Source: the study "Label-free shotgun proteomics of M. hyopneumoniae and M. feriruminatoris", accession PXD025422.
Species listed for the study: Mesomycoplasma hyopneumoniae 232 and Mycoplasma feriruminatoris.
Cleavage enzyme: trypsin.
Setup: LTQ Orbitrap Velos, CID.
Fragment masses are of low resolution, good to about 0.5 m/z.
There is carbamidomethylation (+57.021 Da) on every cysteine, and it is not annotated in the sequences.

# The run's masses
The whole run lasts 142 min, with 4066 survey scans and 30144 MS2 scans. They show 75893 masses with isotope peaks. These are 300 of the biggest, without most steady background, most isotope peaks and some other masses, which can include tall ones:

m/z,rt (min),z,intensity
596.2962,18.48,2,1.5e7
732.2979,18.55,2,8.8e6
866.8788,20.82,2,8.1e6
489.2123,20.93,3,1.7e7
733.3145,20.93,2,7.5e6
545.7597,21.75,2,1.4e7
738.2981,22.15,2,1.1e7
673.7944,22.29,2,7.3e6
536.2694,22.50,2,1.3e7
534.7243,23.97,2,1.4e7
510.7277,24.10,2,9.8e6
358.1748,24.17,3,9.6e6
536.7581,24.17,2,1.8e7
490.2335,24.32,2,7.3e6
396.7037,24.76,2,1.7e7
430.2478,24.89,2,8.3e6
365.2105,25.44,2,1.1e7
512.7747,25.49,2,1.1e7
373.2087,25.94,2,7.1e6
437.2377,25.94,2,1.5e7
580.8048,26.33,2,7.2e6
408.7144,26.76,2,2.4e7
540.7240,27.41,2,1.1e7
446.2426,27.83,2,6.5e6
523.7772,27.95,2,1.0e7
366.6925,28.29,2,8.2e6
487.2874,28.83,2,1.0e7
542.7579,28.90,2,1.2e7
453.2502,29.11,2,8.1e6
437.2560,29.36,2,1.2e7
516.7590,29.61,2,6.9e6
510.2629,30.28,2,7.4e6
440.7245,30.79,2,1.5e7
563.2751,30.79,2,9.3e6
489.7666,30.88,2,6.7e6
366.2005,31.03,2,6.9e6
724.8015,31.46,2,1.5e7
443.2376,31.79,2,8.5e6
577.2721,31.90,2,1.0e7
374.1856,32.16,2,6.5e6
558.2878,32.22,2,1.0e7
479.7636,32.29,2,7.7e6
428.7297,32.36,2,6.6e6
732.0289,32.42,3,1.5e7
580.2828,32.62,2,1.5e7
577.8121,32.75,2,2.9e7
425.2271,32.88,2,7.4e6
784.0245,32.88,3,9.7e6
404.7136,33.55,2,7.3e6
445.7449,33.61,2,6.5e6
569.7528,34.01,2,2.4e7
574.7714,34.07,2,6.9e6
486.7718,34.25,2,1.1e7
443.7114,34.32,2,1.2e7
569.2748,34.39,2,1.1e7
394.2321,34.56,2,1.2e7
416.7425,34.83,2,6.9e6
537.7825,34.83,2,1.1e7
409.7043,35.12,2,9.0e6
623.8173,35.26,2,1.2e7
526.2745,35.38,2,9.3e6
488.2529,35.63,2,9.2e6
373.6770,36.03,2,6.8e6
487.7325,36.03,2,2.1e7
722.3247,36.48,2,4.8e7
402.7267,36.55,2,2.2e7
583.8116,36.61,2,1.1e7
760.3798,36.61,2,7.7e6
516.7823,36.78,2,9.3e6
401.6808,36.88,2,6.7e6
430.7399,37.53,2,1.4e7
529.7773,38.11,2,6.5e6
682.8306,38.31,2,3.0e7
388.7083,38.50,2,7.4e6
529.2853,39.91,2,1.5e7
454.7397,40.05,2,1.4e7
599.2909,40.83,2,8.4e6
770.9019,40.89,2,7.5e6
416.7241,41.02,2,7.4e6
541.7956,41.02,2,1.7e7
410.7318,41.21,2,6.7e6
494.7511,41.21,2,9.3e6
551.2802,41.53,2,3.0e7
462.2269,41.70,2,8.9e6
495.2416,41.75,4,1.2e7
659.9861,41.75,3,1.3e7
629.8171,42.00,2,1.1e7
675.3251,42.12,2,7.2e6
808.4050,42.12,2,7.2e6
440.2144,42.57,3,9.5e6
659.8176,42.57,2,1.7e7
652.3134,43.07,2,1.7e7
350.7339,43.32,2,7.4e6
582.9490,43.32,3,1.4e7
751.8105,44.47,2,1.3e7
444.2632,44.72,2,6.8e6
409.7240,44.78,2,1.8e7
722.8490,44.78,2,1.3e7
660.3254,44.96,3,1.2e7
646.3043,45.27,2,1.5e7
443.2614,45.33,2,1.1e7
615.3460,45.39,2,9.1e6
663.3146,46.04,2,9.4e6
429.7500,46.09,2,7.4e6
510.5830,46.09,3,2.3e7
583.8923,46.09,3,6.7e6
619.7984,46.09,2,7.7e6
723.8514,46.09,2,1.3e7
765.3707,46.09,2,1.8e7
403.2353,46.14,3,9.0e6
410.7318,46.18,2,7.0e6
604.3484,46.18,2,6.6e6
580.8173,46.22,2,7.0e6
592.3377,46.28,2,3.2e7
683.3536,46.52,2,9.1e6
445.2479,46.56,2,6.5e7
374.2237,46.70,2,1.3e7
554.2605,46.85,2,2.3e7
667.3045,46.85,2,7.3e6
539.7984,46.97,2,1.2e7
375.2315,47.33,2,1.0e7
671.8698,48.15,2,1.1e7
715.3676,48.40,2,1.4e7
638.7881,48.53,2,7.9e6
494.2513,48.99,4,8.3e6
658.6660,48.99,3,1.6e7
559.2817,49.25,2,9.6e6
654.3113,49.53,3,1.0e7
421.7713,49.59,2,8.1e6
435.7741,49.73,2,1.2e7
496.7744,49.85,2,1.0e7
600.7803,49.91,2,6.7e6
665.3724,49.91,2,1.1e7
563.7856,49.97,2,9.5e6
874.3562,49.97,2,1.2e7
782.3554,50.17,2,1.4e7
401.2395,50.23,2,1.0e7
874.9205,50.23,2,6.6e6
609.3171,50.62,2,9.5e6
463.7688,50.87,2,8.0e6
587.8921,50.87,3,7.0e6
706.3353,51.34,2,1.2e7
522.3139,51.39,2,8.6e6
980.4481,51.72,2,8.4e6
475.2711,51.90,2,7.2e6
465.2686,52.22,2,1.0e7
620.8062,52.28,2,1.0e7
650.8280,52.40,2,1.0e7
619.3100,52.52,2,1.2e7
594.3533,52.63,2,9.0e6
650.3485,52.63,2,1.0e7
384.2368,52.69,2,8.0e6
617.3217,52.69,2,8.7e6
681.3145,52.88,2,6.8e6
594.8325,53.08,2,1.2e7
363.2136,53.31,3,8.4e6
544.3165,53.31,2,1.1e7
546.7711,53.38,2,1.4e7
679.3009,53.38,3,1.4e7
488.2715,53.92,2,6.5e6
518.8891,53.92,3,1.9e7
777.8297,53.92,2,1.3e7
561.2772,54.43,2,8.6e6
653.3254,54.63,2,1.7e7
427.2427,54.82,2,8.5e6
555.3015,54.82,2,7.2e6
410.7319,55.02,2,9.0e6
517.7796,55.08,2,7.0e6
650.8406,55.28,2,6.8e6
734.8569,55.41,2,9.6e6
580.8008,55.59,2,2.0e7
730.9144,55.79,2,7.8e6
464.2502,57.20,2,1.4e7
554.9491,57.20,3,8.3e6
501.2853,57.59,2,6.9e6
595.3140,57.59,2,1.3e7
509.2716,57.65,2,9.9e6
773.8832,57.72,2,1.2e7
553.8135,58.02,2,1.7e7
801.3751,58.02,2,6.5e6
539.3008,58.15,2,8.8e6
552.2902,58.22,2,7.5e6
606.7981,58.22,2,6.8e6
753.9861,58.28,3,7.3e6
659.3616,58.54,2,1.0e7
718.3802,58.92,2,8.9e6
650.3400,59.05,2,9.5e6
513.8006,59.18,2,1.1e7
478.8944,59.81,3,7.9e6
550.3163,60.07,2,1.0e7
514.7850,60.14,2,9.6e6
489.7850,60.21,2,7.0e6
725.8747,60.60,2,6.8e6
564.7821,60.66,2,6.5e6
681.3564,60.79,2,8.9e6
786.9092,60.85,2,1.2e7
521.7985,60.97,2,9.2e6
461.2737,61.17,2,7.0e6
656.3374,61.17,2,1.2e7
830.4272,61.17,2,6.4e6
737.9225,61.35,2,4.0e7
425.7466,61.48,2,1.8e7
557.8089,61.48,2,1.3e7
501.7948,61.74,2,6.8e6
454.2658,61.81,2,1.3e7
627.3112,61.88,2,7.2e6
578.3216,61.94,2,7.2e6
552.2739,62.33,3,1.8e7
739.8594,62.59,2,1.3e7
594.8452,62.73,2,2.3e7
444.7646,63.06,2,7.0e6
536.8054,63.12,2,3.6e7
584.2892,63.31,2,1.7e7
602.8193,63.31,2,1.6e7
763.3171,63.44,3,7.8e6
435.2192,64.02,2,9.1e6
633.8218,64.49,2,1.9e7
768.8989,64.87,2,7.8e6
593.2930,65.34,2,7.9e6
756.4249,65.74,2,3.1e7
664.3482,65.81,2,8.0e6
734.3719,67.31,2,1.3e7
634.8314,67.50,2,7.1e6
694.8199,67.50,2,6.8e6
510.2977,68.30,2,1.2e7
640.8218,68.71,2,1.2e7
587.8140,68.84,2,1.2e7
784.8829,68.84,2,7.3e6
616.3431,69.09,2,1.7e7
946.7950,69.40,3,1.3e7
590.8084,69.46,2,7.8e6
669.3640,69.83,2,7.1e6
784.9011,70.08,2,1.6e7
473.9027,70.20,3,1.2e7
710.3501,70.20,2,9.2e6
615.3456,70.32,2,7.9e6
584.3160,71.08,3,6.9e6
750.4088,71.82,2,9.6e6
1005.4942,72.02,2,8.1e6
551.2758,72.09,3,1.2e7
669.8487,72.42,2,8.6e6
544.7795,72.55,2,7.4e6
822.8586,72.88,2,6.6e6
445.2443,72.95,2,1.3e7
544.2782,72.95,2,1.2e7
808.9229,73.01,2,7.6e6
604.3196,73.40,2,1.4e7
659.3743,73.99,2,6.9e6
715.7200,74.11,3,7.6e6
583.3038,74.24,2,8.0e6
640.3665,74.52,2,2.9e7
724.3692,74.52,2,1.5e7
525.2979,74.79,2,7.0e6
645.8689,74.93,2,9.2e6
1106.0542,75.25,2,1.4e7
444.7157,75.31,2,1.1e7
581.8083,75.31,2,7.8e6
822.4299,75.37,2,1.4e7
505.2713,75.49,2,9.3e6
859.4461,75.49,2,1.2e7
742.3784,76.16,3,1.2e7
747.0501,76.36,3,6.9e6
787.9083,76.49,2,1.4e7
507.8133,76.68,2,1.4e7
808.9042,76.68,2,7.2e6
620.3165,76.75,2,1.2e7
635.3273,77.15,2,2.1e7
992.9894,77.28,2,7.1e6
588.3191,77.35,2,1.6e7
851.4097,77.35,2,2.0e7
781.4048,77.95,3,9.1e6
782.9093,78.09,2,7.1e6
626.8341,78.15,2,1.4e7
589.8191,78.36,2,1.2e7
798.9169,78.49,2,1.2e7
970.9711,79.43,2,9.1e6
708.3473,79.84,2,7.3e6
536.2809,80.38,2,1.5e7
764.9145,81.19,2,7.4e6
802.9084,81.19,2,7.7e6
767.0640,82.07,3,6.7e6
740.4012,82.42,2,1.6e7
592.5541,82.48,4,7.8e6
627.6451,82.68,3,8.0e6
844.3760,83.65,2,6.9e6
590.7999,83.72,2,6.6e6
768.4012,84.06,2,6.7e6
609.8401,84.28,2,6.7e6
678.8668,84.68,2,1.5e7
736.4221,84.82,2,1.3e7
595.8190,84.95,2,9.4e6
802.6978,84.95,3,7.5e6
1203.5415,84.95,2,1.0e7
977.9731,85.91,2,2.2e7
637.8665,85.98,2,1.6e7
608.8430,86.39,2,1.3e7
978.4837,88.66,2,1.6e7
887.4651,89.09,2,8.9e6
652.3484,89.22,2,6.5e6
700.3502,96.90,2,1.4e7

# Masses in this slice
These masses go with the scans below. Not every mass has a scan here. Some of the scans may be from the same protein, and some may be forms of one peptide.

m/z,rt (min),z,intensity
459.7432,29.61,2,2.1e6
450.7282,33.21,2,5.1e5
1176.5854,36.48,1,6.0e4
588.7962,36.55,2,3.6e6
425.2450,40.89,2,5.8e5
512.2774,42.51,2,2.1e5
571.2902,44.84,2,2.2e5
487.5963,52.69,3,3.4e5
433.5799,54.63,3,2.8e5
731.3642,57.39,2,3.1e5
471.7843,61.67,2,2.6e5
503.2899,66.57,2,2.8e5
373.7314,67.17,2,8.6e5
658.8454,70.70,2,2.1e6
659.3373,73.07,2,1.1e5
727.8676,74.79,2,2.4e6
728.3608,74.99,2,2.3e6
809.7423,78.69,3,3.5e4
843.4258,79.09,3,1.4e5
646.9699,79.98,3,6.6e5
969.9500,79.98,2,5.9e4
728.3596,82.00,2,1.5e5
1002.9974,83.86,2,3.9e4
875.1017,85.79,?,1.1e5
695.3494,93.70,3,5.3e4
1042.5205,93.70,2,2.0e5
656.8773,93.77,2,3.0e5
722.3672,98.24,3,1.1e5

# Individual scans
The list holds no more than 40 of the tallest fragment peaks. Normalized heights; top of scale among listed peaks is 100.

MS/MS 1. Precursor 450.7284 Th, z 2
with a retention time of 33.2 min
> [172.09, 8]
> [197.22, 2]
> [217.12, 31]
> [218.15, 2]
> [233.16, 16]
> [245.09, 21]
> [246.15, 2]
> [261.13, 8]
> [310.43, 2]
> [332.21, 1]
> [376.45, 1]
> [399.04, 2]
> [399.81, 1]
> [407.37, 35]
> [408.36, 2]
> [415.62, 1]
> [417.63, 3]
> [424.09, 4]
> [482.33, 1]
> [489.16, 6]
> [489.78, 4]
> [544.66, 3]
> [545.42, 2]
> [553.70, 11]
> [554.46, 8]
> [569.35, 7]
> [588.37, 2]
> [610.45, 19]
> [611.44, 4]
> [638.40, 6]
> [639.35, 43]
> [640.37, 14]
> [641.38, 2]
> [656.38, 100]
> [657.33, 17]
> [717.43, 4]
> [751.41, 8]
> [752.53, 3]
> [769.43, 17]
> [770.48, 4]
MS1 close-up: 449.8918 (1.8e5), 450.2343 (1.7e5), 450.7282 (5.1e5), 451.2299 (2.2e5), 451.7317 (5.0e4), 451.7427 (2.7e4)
Peptide: no reliable match

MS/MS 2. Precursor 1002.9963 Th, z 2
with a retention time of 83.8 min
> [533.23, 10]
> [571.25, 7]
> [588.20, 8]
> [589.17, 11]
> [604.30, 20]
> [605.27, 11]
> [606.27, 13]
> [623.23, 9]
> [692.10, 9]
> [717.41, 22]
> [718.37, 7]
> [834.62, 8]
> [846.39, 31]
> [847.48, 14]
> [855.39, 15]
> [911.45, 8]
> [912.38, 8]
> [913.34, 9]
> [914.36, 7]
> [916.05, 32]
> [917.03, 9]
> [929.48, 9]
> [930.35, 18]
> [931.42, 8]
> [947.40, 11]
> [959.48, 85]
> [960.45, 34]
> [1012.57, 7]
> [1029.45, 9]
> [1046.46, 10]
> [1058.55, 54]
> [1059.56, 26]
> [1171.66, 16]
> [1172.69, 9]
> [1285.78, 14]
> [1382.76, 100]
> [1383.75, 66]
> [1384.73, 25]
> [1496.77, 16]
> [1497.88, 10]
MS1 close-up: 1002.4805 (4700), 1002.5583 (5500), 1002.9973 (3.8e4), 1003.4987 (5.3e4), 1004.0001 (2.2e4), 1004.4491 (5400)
Peptide: SSYGNNPNLVLEIADSSPK
Reliability: confident, 99%
Peak identities:
  533.23 y5
  604.30 y6
  606.27 b6-NH3
  623.23 b6
  692.10 y13^2
  717.41 y7
  718.37 y7 M+1
  834.62 y16^2
  846.39 y8
  847.48 y8 M+1
  916.05 y17^2
  929.48 b9-H2O
  930.35 b9-NH3
  931.42 b9-NH3 M+1
  947.40 b9
  959.48 y9
  960.45 y9 M+1
  1029.45 b10-NH3
  1046.46 b10
  1058.55 y10
  1059.56 y10 M+1
  1171.66 y11
  1172.69 y11 M+1
  1285.78 y12
  1382.76 y13
  1383.75 y13 M+1
  1496.77 y14
  1497.88 y14 M+1

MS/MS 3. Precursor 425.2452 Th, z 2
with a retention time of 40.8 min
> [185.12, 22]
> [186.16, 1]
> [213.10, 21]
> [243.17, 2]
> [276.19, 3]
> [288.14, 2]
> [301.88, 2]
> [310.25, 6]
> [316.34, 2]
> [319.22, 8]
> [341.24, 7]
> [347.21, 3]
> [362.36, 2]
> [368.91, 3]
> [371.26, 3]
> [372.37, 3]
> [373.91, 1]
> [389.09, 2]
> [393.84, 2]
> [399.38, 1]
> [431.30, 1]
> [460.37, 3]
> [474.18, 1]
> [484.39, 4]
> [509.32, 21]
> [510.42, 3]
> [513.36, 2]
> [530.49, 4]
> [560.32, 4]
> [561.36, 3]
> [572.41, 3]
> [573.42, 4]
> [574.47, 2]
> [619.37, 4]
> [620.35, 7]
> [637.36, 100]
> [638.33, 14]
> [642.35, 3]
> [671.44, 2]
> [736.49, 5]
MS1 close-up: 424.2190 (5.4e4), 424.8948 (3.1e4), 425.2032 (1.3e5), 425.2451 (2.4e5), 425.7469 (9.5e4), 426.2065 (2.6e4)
Peptide: LVQFNTK
Reliability: confident, 98%
Peak identities:
  185.12 a2
  213.10 b2
  319.22 y5^2
  341.24 b3
  362.36 y3
  368.91 y6^2
  460.37 a4
  509.32 y4
  510.42 y4 M+1
  619.37 y5-H2O
  620.35 y5-NH3
  637.36 y5
  638.33 y5 M+1
  736.49 y6

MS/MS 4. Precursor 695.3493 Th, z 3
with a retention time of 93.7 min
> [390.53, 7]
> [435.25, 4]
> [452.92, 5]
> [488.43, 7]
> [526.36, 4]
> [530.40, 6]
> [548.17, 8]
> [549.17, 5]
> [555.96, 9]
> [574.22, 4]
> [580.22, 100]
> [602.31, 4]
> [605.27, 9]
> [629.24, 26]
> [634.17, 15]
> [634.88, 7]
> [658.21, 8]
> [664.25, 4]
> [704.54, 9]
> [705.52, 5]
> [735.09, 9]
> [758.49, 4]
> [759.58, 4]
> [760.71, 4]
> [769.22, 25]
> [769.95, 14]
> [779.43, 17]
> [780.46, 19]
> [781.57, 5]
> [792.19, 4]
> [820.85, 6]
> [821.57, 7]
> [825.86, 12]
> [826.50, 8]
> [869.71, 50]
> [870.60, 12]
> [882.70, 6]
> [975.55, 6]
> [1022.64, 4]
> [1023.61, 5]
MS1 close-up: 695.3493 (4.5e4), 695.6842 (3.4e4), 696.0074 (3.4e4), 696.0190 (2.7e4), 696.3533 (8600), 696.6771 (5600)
Peptide: SAYLLGVNPFDQPGVESYK
Reliability: probable, 90%
Peak identities:
  435.25 b4
  526.36 y4
  548.17 b5
  580.22 b11-H2O^2
  605.27 b6
  634.17 y11^2
  664.25 y6-H2O
  704.54 b7
  769.22 y14^2
  779.43 y7
  825.86 y15^2
  1022.64 y9

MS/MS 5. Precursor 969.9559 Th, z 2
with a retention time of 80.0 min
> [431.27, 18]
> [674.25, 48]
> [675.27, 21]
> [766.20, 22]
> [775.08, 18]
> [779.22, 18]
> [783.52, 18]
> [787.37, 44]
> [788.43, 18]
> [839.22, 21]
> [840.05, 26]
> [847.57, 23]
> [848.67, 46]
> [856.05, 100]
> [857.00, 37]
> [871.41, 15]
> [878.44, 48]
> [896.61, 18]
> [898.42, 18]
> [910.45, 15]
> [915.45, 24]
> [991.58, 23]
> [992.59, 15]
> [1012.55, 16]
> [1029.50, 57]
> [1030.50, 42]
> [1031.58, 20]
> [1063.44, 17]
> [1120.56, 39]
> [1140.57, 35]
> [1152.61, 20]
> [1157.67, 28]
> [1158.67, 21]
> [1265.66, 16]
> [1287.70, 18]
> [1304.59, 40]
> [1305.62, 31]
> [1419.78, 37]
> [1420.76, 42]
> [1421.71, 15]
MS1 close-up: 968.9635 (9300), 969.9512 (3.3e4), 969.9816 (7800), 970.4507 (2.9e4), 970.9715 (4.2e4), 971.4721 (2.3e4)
Peptide: LDYQDFQNQINEFHK
Reliability: confident, 99%
Peak identities:
  431.27 y3
  674.25 y5
  675.27 y5 M+1
  787.37 y6
  788.43 y6 M+1
  856.05 y13^2
  898.42 y7-NH3
  910.45 b7
  915.45 y7
  1012.55 y8-NH3
  1029.50 y8
  1030.50 y8 M+1
  1140.57 y9-NH3
  1152.61 b9
  1157.67 y9
  1158.67 y9 M+1
  1265.66 b10
  1287.70 y10-NH3
  1304.59 y10
  1305.62 y10 M+1
  1419.78 y11

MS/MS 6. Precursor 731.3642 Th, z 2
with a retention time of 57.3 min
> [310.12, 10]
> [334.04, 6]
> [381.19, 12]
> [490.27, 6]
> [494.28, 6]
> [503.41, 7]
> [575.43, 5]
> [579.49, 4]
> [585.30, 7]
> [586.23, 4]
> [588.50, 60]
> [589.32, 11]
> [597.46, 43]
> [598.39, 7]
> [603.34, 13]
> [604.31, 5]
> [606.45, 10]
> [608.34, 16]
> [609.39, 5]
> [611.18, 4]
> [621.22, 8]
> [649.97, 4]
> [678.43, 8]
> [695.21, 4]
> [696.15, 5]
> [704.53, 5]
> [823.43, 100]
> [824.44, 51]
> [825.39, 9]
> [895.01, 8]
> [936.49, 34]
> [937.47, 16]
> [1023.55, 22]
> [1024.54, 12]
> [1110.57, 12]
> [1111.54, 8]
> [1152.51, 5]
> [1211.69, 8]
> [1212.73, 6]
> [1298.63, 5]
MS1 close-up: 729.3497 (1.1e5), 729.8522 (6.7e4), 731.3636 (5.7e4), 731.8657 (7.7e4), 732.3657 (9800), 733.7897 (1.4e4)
Peptide: YSTSSISQNLAYK
Reliability: confident, 99%
Peak identities:
  310.12 y2
  334.04 b3-H2O
  381.19 y3
  494.28 y4
  503.41 y9-H2O^2
  597.46 y11-H2O^2
  606.45 y11^2
  608.34 y5
  609.39 y5 M+1
  621.22 b6-H2O
  649.97 y12^2
  823.43 y7
  824.44 y7 M+1
  936.49 y8
  937.47 y8 M+1
  1023.55 y9
  1024.54 y9 M+1
  1110.57 y10
  1111.54 y10 M+1
  1152.51 b11
  1211.69 y11
  1212.73 y11 M+1

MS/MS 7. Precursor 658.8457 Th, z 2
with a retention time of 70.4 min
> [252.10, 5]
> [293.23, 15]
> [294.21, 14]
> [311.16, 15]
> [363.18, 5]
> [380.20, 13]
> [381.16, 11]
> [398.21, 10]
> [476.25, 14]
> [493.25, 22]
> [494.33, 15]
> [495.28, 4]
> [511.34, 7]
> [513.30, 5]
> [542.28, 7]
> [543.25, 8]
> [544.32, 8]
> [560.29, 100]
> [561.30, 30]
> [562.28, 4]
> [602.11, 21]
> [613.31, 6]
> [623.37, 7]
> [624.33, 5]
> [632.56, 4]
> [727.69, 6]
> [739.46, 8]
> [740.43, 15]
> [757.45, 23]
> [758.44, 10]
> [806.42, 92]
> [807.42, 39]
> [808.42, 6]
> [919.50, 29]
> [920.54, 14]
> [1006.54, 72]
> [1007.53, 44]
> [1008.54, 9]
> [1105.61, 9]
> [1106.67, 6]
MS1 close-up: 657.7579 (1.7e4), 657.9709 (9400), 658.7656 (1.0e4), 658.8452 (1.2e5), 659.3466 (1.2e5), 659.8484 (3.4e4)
Peptide: NPVSLFVPNSDK
Reliability: confident, 99%
Peak identities:
  293.23 b3-H2O
  311.16 b3
  380.20 b4-H2O
  398.21 b4
  493.25 b5-H2O
  511.34 b5
  542.28 y5-H2O
  543.25 y5-NH3
  544.32 y10-H2O^2
  560.29 y5
  561.30 y5 M+1
  602.11 y11^2
  739.46 b7-H2O
  740.43 b7-NH3
  757.45 b7
  758.44 b7 M+1
  806.42 y7
  807.42 y7 M+1
  919.50 y8
  920.54 y8 M+1
  1006.54 y9
  1007.53 y9 M+1
  1105.61 y10
  1106.67 y10 M+1

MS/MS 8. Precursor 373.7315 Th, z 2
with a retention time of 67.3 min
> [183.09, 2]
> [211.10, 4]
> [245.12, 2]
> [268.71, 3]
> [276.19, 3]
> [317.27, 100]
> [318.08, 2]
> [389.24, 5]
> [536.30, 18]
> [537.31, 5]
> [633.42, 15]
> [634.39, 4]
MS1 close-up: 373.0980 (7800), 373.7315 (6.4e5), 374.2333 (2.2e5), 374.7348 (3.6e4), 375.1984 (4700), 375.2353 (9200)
Peptide: no reliable match

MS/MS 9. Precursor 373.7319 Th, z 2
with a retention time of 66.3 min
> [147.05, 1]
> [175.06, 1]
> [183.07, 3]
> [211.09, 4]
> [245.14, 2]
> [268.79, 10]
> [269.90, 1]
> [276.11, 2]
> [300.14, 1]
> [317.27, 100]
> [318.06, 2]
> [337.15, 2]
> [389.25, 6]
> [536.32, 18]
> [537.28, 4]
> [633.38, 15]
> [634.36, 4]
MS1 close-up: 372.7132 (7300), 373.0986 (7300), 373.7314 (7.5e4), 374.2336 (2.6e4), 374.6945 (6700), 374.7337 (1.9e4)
Peptide: MKGILGK
Reliability: unlikely, 35%
Competing matches: another sequence or form (likely, 65%)
Peak identities:
  317.27 y3 or b3

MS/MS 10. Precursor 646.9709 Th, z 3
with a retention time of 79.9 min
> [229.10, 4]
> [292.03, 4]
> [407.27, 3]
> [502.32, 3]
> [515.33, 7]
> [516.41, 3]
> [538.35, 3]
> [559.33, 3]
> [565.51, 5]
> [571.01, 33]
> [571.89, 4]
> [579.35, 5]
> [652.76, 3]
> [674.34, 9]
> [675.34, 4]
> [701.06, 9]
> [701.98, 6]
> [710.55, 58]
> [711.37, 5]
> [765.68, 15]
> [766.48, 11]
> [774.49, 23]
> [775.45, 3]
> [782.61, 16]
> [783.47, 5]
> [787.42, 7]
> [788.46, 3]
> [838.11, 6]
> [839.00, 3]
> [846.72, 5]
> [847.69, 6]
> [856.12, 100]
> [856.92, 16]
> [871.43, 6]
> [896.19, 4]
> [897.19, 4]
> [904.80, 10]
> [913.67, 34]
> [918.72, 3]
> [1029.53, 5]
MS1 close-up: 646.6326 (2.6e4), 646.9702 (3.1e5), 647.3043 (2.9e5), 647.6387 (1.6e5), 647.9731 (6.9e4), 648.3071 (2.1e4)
Same neutral mass as scan 5, at another charge and at about the same time. Shared peaks include scan 5's y5, y6, y8 and y13^2.
Peptide: LDYQDFQNQINEFHK
Reliability: confident, 99%
Peak identities:
  229.10 b2
  502.32 b4-H2O
  515.33 y8^2
  571.01 y13^3
  579.35 y9^2
  652.76 y10^2
  674.34 y5
  675.34 y5 M+1
  710.55 y11^2
  765.68 y12-H2O^2 or y12-NH3^2
  774.49 y12^2
  782.61 b6
  783.47 b6 M+1
  787.42 y6
  788.46 y6 M+1
  856.12 y13^2
  904.80 y14-H2O^2 or y14-NH3^2
  913.67 y14^2
  1029.53 y8

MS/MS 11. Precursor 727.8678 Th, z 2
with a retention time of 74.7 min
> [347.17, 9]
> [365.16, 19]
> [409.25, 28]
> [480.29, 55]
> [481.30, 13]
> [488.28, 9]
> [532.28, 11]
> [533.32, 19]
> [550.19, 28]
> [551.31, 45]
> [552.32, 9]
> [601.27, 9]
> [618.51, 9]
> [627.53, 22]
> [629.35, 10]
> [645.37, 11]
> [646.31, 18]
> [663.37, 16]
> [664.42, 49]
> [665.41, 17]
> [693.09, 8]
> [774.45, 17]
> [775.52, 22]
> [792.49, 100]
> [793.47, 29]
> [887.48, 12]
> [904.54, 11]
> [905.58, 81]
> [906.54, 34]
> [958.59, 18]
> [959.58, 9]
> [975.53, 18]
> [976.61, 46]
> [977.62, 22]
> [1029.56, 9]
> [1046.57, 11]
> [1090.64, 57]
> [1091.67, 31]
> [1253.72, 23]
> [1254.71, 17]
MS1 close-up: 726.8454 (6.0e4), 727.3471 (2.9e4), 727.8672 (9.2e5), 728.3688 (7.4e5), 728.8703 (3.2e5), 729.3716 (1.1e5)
Peptide: NSYNAIQLAAFDK
Reliability: confident, 99%
Peak identities:
  347.17 b3-H2O
  365.16 b3
  409.25 y3
  480.29 y4
  481.30 y4 M+1
  532.28 b5-H2O
  533.32 y5-H2O or b5-NH3
  550.19 b5
  551.31 y5
  552.32 y5 M+1
  618.51 y11-H2O^2
  627.53 y11^2
  645.37 b6-H2O
  646.31 b6-NH3
  663.37 b6
  664.42 y6
  665.41 y6 M+1
  774.45 y7-H2O or b7-NH3
  775.52 y7-NH3
  792.49 y7
  793.47 y7 M+1
  887.48 b8-NH3
  904.54 b8
  905.58 y8
  906.54 y8 M+1
  958.59 y9-H2O or b9-NH3
  975.53 b9
  976.61 y9
  977.62 y9 M+1
  1029.56 b10-NH3
  1046.57 b10
  1090.64 y10
  1091.67 y10 M+1
  1253.72 y11
  1254.71 y11 M+1

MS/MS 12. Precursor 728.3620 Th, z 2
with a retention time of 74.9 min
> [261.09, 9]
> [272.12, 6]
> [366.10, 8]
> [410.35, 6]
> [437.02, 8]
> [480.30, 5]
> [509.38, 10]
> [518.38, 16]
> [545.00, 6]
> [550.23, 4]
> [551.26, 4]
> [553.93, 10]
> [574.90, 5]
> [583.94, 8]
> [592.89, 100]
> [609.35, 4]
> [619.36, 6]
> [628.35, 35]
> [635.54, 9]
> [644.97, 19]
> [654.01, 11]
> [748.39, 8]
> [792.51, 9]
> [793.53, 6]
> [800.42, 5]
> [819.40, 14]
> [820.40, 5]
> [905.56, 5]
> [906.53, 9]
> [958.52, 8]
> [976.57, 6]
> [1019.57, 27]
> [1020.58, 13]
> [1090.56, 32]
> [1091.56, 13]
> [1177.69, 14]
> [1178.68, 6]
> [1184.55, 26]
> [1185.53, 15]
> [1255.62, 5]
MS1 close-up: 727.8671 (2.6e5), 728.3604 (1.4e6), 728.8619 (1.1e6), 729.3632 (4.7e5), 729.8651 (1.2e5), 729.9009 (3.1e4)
Against scan 11, this peptide measures about 0.99 Da heavier. Shared peaks include that scan's b5, y4 and y5.
Peptide: NSYNAIQ[+0.9840]LAAFDK
Reliability: likely, 65%
Competing matches: another sequence or form (unlikely, 35%)
Peak identities:
  480.30 y4
  550.23 b5
  551.26 y5
  792.51 b7
  905.56 b8
  906.53 y8
  958.52 b9-H2O
  976.57 b9
  1019.57 a10
  1177.69 b11-NH3
  1178.68 b11-NH3 M+1

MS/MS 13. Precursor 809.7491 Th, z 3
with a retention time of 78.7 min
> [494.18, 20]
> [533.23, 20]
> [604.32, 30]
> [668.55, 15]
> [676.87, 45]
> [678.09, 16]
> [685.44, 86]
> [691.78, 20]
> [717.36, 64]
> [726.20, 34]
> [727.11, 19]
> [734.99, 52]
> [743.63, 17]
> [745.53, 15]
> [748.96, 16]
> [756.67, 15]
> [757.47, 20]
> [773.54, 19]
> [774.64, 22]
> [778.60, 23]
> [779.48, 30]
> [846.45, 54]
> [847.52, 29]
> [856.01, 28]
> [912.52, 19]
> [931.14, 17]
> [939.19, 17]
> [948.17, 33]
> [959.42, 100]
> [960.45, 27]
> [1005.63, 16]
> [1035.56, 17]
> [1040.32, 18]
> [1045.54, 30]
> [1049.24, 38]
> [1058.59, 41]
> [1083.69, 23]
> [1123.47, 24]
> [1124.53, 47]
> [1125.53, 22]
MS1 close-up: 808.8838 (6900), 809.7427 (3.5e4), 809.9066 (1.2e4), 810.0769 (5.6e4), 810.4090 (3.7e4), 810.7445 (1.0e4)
Compared with scan 2, the neutral mass is about 422.25 Da heavier. Recurring here: scan 2's y5, y6, y7, y8, y10 and y13^2. Moved by the same mass: that scan's b6 to 1045.54 (b10 here).
Peptide: TLAHSSYGNNPNLVLEIADSSPK
Reliability: probable, 90%
Peak identities:
  533.23 y5
  604.32 y6
  685.44 b13^2
  691.78 y13^2
  717.36 y7
  734.99 b14^2
  748.96 y14^2
  846.45 y8
  847.52 y8 M+1
  856.01 b16^2
  912.52 b17^2
  939.19 b18-H2O^2
  948.17 b18^2
  959.42 y9 or y18^2
  1005.63 b19^2
  1045.54 b10
  1049.24 b20^2
  1058.59 y10
  1083.69 b21-H2O^2
  1124.53 b11-H2O
  1125.53 b11-H2O M+1

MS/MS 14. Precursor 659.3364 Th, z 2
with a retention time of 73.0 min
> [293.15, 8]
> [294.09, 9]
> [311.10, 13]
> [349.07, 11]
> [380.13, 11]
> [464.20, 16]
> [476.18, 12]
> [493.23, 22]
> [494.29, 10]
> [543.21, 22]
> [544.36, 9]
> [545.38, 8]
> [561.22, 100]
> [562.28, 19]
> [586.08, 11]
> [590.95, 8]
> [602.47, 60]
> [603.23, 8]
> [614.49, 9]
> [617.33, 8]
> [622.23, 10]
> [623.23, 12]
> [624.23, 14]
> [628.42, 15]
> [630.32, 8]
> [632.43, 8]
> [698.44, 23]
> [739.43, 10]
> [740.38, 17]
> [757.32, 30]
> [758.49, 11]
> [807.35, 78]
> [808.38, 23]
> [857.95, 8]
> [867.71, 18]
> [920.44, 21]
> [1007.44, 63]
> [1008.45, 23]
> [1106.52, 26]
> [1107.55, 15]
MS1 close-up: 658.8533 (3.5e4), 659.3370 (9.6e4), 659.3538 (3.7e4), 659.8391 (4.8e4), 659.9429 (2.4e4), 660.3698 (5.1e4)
Relative to scan 7, this peptide measures about 0.98 Da heavier. Shared peaks include scan 7's b3, b7 and y11^2.
Peptide: NPVSLFVPN[+0.9840]SDK
Reliability: probable, 95%
Peak identities:
  293.15 b3-H2O
  294.09 b3-NH3
  311.10 b3
  349.07 y3
  380.13 b4-H2O
  464.20 y4
  493.23 b5-H2O
  543.21 y5-H2O
  544.36 y5-H2O M+1
  561.22 y5
  562.28 y5 M+1
  602.47 y11^2
  630.32 a6
  739.43 b7-H2O
  740.38 b7-NH3
  757.32 b7
  758.49 b7 M+1
  807.35 y7
  808.38 y7 M+1
  920.44 y8
  1007.44 y9
  1008.45 y9 M+1
  1106.52 y10
  1107.55 y10 M+1

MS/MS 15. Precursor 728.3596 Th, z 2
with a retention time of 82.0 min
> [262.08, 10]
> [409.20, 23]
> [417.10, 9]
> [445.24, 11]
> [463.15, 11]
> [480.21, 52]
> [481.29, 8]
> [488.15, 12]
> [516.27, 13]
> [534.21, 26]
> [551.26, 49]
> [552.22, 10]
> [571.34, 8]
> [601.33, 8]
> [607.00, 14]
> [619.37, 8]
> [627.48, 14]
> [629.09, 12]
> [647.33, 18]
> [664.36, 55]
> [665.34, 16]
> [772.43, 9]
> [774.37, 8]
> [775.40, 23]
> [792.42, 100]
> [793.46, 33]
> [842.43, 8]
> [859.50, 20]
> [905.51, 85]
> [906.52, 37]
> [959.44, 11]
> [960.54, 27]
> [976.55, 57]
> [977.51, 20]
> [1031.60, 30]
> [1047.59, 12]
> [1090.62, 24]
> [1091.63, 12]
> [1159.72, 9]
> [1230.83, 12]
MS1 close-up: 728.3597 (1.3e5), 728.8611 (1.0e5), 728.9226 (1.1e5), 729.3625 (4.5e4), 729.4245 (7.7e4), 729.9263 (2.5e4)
Against scan 11, this peptide measures about 0.98 Da heavier. Shared peaks include scan 11's y3, y4, y5 and y6.
Peptide: NSYNAIQ[+0.9840]LAAFDK
Reliability: probable, 85%
Competing matches: N[+0.9840]SYNAIQLAAFDK (unlikely, 10%)
Peak identities, assuming the first:
  262.08 y2
  409.20 y3
  480.21 y4
  481.29 y4 M+1
  534.21 y5-NH3
  551.26 y5
  552.22 y5 M+1
  647.33 y6-NH3
  664.36 y6
  665.34 y6 M+1
  774.37 b7-H2O
  775.40 b7-NH3 or y7-H2O
  792.42 b7
  793.46 y7
  905.51 b8
  906.52 y8
  959.44 b9-NH3
  960.54 y9-NH3
  976.55 b9
  977.51 y9
  1047.59 b10
  1091.63 y10

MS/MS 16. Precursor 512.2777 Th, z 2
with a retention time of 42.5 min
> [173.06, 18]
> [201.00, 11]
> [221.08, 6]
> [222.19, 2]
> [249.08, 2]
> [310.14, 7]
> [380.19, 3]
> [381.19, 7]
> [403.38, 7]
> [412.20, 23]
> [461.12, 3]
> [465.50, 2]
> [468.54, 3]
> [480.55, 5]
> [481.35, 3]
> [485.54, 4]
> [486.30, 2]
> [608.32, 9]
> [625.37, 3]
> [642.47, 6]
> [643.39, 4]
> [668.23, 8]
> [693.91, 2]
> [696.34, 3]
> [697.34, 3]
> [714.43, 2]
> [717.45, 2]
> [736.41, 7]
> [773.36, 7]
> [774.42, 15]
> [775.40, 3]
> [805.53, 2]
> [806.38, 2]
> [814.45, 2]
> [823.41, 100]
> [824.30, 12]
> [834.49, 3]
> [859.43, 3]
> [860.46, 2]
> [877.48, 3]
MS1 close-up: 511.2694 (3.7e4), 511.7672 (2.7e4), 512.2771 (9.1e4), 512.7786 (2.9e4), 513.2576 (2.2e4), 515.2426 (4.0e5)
Against scan 6, this peptide measures about 438.17 Da lighter. Shared peaks include scan 6's y2, y3, y5 and y7. Moved by the same mass: scan 6's b11 to 714.43 (b7 here).
Peptide: SISQNLAYK
Reliability: confident, 99%
Peak identities:
  173.06 a2
  201.00 b2
  310.14 y2
  381.19 y3
  412.20 y7^2
  608.32 y5
  625.37 b6-H2O
  696.34 b7-H2O
  697.34 b7-NH3
  714.43 b7
  736.41 y6
  823.41 y7
  824.30 y7 M+1
  859.43 b8-H2O
  877.48 b8

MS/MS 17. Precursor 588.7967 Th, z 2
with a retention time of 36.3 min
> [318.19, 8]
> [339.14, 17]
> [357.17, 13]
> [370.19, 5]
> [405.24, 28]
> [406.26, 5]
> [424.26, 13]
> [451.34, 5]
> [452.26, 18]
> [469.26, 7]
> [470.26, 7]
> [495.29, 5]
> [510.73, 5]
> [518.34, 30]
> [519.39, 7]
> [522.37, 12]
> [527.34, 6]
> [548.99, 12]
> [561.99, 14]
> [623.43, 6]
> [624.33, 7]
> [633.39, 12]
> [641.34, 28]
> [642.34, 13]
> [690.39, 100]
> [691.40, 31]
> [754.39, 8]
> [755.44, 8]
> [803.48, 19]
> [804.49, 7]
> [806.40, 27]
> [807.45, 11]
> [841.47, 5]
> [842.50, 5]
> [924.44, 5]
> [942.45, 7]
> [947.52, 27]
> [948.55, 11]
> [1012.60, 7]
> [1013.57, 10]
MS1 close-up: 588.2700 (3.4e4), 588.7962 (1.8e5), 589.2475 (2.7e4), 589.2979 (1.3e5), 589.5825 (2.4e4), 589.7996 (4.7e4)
Peptide: QTGSLGDISGNK
Reliability: confident, 99%
Peak identities:
  318.19 y3
  357.17 b4-NH3
  405.24 y4
  406.26 y4 M+1
  469.26 b5-H2O
  470.26 b5-NH3
  518.34 y5
  519.39 y5 M+1
  527.34 b6-NH3
  633.39 y6
  641.34 b7-H2O
  690.39 y7
  691.40 y7 M+1
  754.39 b8-H2O
  803.48 y8
  804.49 y8 M+1
  841.47 b9-H2O
  842.50 b9-NH3
  947.52 y10
  948.55 y10 M+1
  1012.60 b11-H2O
  1013.57 b11-NH3

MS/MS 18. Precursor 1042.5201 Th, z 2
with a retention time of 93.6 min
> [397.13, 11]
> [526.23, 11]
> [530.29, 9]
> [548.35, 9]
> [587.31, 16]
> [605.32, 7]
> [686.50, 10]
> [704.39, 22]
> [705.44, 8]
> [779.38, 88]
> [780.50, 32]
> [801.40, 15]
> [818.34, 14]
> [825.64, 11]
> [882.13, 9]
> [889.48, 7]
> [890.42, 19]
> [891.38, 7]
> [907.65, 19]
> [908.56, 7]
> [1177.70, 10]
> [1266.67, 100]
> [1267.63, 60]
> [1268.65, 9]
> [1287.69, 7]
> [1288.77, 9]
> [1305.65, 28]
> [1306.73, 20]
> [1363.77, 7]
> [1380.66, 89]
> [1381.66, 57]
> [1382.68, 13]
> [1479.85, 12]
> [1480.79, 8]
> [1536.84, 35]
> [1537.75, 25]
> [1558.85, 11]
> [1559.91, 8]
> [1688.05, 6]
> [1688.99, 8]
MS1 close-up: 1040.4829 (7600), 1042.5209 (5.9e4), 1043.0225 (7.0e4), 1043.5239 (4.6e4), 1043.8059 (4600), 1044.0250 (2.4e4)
The same neutral mass as scan 4, in a different charge state and at about the same time. Shared peaks include scan 4's b5, b6, b7, y4, y7 and y15^2.
Peptide: SAYLLGVNPFDQPGVESYK
Reliability: confident, 99%
Peak identities:
  397.13 y3
  526.23 y4
  530.29 b5-H2O
  548.35 b5
  587.31 b6-H2O
  605.32 b6
  686.50 b7-H2O
  704.39 b7
  705.44 b7 M+1
  779.38 y7
  780.50 y7 M+1
  801.40 b8-NH3
  818.34 b8
  825.64 y15^2
  882.13 y16^2
  889.48 y8-H2O
  890.42 y8-NH3
  891.38 y8-NH3 M+1
  907.65 y8
  908.56 y8 M+1
  1177.70 b11
  1266.67 y11
  1267.63 y11 M+1
  1287.69 b12-H2O
  1288.77 b12-NH3
  1305.65 b12
  1306.73 b12 M+1
  1363.77 y12-NH3
  1380.66 y12
  1381.66 y12 M+1
  1479.85 y13
  1480.79 y13 M+1
  1536.84 y14
  1537.75 y14 M+1
  1558.85 b15
  1559.91 b15 M+1
  1688.05 b16
  1688.99 b16 M+1

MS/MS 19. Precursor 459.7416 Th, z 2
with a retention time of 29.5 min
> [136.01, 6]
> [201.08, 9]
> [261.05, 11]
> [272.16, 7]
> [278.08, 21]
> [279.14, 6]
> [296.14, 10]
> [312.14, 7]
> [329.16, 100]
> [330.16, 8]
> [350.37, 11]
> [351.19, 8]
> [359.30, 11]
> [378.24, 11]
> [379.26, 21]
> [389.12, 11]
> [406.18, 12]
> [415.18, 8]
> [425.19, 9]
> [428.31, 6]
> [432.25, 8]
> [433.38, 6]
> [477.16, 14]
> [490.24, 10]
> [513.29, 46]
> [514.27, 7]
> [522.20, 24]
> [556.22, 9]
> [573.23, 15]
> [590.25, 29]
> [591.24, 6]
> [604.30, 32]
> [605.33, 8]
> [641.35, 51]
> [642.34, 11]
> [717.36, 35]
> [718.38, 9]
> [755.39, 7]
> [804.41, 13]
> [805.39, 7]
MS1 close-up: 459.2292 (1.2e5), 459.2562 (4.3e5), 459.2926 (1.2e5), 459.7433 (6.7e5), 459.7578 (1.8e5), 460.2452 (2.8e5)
Peptide: YNQAIGPR
Reliability: confident, 99%
Peak identities:
  261.05 b2-NH3
  272.16 y2
  278.08 b2
  312.14 y3-NH3
  329.16 y3
  378.24 a3 or y7^2
  389.12 b3-NH3
  406.18 b3
  425.19 y4-NH3
  477.16 b4
  513.29 y5
  514.27 y5 M+1
  573.23 b5-NH3
  590.25 b5
  591.24 b5 M+1
  641.35 y6
  642.34 y6 M+1
  755.39 y7

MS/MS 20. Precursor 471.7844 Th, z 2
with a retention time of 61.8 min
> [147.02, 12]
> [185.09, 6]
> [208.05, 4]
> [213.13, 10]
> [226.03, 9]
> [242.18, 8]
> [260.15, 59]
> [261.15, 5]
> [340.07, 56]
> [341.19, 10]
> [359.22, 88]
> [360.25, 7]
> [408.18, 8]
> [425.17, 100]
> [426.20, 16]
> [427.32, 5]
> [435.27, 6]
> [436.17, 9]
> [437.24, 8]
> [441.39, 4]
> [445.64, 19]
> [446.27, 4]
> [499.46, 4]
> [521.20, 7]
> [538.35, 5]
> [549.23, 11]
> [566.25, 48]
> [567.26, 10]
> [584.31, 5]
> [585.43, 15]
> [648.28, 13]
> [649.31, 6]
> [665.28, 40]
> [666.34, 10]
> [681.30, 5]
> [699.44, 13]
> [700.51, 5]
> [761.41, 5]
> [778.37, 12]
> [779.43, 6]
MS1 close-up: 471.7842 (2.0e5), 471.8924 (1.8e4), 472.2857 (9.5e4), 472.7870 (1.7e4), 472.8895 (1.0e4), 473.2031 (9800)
Peptide: ENNLLVLK
Reliability: probable, 90%
Peak identities:
  147.02 y1
  226.03 b2-H2O
  242.18 y2-H2O
  260.15 y2
  340.07 b3-H2O
  359.22 y3
  360.25 y3 M+1
  566.25 b5-H2O
  584.31 b5
  585.43 y5
  665.28 b6-H2O
  699.44 y6
  700.51 y6 M+1
  778.37 b7-H2O

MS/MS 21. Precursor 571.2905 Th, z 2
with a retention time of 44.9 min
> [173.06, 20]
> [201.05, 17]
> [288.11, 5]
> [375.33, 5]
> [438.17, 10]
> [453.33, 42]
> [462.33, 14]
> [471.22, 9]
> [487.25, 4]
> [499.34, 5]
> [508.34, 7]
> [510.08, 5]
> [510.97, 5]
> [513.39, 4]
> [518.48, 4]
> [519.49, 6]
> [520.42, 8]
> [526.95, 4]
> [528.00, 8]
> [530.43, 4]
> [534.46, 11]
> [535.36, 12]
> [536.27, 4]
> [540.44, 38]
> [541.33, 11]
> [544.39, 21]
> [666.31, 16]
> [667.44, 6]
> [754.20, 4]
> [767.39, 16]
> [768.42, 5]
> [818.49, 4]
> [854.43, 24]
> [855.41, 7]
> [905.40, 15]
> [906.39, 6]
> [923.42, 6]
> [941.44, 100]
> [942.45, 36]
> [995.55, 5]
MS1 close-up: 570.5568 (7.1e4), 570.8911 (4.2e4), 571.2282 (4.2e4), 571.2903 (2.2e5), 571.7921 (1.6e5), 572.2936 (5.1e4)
Peptide: SLSSTDLYQK
Reliability: confident, 99%
Peak identities:
  173.06 a2
  201.05 b2
  288.11 b3
  438.17 y3
  462.33 y8-H2O^2
  471.22 y8^2
  528.00 y9^2
  666.31 y5
  667.44 y5 M+1
  767.39 y6
  768.42 y6 M+1
  854.43 y7
  855.41 y7 M+1
  923.42 y8-H2O
  941.44 y8
  942.45 y8 M+1
  995.55 b9

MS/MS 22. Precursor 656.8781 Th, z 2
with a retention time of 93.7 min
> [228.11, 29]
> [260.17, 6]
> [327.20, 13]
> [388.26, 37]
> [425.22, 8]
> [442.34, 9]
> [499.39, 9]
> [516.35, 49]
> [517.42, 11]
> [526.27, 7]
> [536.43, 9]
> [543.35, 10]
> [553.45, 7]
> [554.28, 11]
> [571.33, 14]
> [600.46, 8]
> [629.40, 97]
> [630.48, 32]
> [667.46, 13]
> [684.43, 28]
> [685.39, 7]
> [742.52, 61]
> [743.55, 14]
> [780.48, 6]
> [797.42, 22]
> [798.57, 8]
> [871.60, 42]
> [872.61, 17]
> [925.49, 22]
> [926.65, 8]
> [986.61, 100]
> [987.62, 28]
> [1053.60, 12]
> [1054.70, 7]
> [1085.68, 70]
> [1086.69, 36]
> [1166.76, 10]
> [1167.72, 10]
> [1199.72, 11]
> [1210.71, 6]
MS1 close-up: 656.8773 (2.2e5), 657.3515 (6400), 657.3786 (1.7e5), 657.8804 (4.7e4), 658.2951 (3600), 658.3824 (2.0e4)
Peptide: INVDEIIQGAIK
Reliability: confident, 99%
Peak identities:
  228.11 b2
  260.17 y2
  327.20 b3
  388.26 y4
  425.22 b4-NH3
  442.34 b4
  499.39 y5-NH3
  516.35 y5
  517.42 y5 M+1
  543.35 a5 or y10^2
  553.45 b5-H2O
  554.28 b5-NH3
  571.33 b5
  600.46 y11^2
  629.40 y6
  630.48 y6 M+1
  667.46 b6-NH3
  684.43 b6
  685.39 b6 M+1
  742.52 y7
  743.55 y7 M+1
  780.48 b7-NH3
  797.42 b7
  798.57 b7 M+1
  871.60 y8
  872.61 y8 M+1
  925.49 b8
  926.65 b8 M+1
  986.61 y9
  987.62 y9 M+1
  1053.60 b10
  1054.70 b10 M+1
  1085.68 y10
  1086.69 y10 M+1
  1166.76 b11
  1199.72 y11

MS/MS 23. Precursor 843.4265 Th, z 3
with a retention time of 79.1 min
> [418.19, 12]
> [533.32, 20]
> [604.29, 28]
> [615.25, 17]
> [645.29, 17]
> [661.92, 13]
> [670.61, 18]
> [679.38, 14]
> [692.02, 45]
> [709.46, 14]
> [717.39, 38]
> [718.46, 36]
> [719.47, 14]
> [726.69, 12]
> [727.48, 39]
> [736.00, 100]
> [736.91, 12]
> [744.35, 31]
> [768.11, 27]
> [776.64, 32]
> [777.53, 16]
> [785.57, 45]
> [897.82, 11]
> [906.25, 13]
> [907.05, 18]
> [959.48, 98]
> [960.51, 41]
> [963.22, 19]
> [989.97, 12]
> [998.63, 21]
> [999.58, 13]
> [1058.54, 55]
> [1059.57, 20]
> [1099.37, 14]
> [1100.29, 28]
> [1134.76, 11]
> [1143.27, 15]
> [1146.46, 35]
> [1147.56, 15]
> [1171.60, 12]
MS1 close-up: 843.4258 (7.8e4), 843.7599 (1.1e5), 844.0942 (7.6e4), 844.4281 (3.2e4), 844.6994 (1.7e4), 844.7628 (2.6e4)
Compared with scan 13, this peptide measures about 101.03 Da heavier. Recurring here: that scan's y5, y6, y7, y10 and y13^2. Moved by the same mass, divided by the ion's charge: that scan's b10 to 1146.46 (b11 here), b13^2 to 736.00 (b14^2 here), b14^2 to 785.57 (b15^2 here), b17^2 to 963.22 (b18^2 here), b18^2 to 998.63 (b19^2 here).
Peptide: TTLAHSSYGNNPNLVLEIADSSPK
Reliability: probable, 90%
Peak identities:
  418.19 y4
  533.32 y5
  604.29 y6
  679.38 b13^2
  692.02 y13^2
  717.39 y7
  736.00 b14^2
  785.57 b15^2
  959.48 y9
  960.51 y9 M+1
  963.22 b18^2
  989.97 b19-NH3^2 or b19-H2O^2
  998.63 b19^2
  1058.54 y10
  1059.57 y10 M+1
  1143.27 b22^2
  1146.46 b11
  1147.56 b11 M+1
  1171.60 y11

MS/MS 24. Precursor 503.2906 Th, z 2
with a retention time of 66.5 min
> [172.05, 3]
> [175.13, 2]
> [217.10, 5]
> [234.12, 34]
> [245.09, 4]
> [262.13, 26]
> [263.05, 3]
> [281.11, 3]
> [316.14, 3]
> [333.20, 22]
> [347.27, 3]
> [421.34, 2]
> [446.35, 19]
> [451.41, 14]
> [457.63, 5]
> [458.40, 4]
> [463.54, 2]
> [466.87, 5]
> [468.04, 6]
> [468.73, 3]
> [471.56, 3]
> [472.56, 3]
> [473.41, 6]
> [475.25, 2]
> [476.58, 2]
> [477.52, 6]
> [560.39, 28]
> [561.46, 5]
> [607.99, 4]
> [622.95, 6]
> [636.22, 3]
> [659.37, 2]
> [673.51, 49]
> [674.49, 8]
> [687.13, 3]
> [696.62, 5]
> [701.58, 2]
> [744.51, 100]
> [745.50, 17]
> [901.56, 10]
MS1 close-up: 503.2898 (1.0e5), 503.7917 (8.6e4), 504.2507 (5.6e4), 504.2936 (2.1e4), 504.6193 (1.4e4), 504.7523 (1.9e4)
Peptide: NFAINVISK
Reliability: confident, 99%
Peak identities:
  217.10 y2-NH3
  234.12 y2 or a2
  245.09 b2-NH3
  262.13 b2
  316.14 b3-NH3
  333.20 b3
  347.27 y3
  446.35 y4 or b4
  560.39 y5
  561.46 y5 M+1
  659.37 b6
  673.51 y6
  674.49 y6 M+1
  744.51 y7
  745.50 y7 M+1

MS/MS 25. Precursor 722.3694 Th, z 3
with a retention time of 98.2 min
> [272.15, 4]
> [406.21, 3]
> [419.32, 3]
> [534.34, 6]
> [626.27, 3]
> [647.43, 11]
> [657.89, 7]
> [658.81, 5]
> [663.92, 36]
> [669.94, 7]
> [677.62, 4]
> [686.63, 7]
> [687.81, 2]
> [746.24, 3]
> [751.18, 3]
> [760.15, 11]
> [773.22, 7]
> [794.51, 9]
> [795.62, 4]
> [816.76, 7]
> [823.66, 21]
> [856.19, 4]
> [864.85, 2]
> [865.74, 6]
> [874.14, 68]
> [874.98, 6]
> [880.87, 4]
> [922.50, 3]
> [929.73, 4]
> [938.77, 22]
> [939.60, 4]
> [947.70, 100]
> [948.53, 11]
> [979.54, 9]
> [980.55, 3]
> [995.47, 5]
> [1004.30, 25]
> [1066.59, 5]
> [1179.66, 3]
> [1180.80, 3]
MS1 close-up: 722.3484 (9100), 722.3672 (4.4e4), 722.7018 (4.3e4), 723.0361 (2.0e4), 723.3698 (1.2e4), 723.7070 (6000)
Peptide: SAIFTTDLHSLGQFIQDGSK
Reliability: confident, 99%
Peak identities:
  272.15 b3
  406.21 y4
  419.32 b4
  534.34 y5
  647.43 y6
  663.92 y18-H2O^3
  669.94 y18^3
  686.63 b13^2
  760.15 b14^2
  773.22 y14^2
  794.51 y7
  795.62 y7 M+1
  816.76 b15^2
  823.66 y15^2
  874.14 y16^2
  880.87 b16^2
  922.50 y8
  947.70 y17^2
  979.54 y9
  980.55 y9 M+1
  1004.30 y18^2
  1179.66 y11
  1180.80 y11 M+1

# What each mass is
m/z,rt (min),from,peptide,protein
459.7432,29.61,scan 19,YNQAIGPR,rplC
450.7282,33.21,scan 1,unassigned,-
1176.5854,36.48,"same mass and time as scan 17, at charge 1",QTGSLGDISGNK,rplC
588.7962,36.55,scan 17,QTGSLGDISGNK,rplC
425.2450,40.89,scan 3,LVQFNTK,pgi
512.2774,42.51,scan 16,SISQNLAYK,pgi
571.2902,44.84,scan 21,SLSSTDLYQK,pgi
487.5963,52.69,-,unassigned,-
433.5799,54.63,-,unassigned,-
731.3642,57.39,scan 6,YSTSSISQNLAYK,pgi
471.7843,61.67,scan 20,ENNLLVLK,rplC
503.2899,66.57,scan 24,NFAINVISK,pgi
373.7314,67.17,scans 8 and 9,MKGILGK (only a guess),"rplC, if the peptide is right"
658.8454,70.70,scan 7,NPVSLFVPNSDK,rplC
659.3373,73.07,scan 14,NPVSLFVPN[+0.9840]SDK,rplC
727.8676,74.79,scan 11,NSYNAIQLAAFDK,rplC
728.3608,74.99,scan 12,NSYNAIQ[+0.9840]LAAFDK (uncertain),"rplC, if the peptide is right"
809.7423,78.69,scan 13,TLAHSSYGNNPNLVLEIADSSPK,pgi
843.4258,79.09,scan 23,TTLAHSSYGNNPNLVLEIADSSPK,pgi
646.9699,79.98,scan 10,LDYQDFQNQINEFHK,pgi
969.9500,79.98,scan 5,LDYQDFQNQINEFHK,pgi
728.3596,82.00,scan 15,NSYNAIQ[+0.9840]LAAFDK (site uncertain),rplC
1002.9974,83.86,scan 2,SSYGNNPNLVLEIADSSPK,pgi
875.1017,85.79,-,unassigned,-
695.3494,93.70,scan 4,SAYLLGVNPFDQPGVESYK,pgi
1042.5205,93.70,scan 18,SAYLLGVNPFDQPGVESYK,pgi
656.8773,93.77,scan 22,INVDEIIQGAIK,pgi
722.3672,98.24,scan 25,SAIFTTDLHSLGQFIQDGSK,pgi

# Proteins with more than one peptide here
- Scans 2, 3, 4, 5, 6, 10, 13, 16, 18, 21, 22, 23, 24 and 25: 12 peptides of Glucose-6-phosphate isomerase (pgi, Q600A8, Mesomycoplasma hyopneumoniae). These scans cover residues 13-27, 110-119, 127-135, 215-226, 231-243, 295-314, 335-341, 361-384 and 400-418 of its 429 residues.
- Scans 7, 11, 14, 15, 17, 19 and 20: 5 peptides of Large ribosomal subunit protein uL3 (rplC, Q601L5, Mesomycoplasma hyopneumoniae). These scans cover residues 43-55, 123-130, 143-154, 183-190 and 214-225 of its 230 residues. Scans 9 and 12 may belong here too.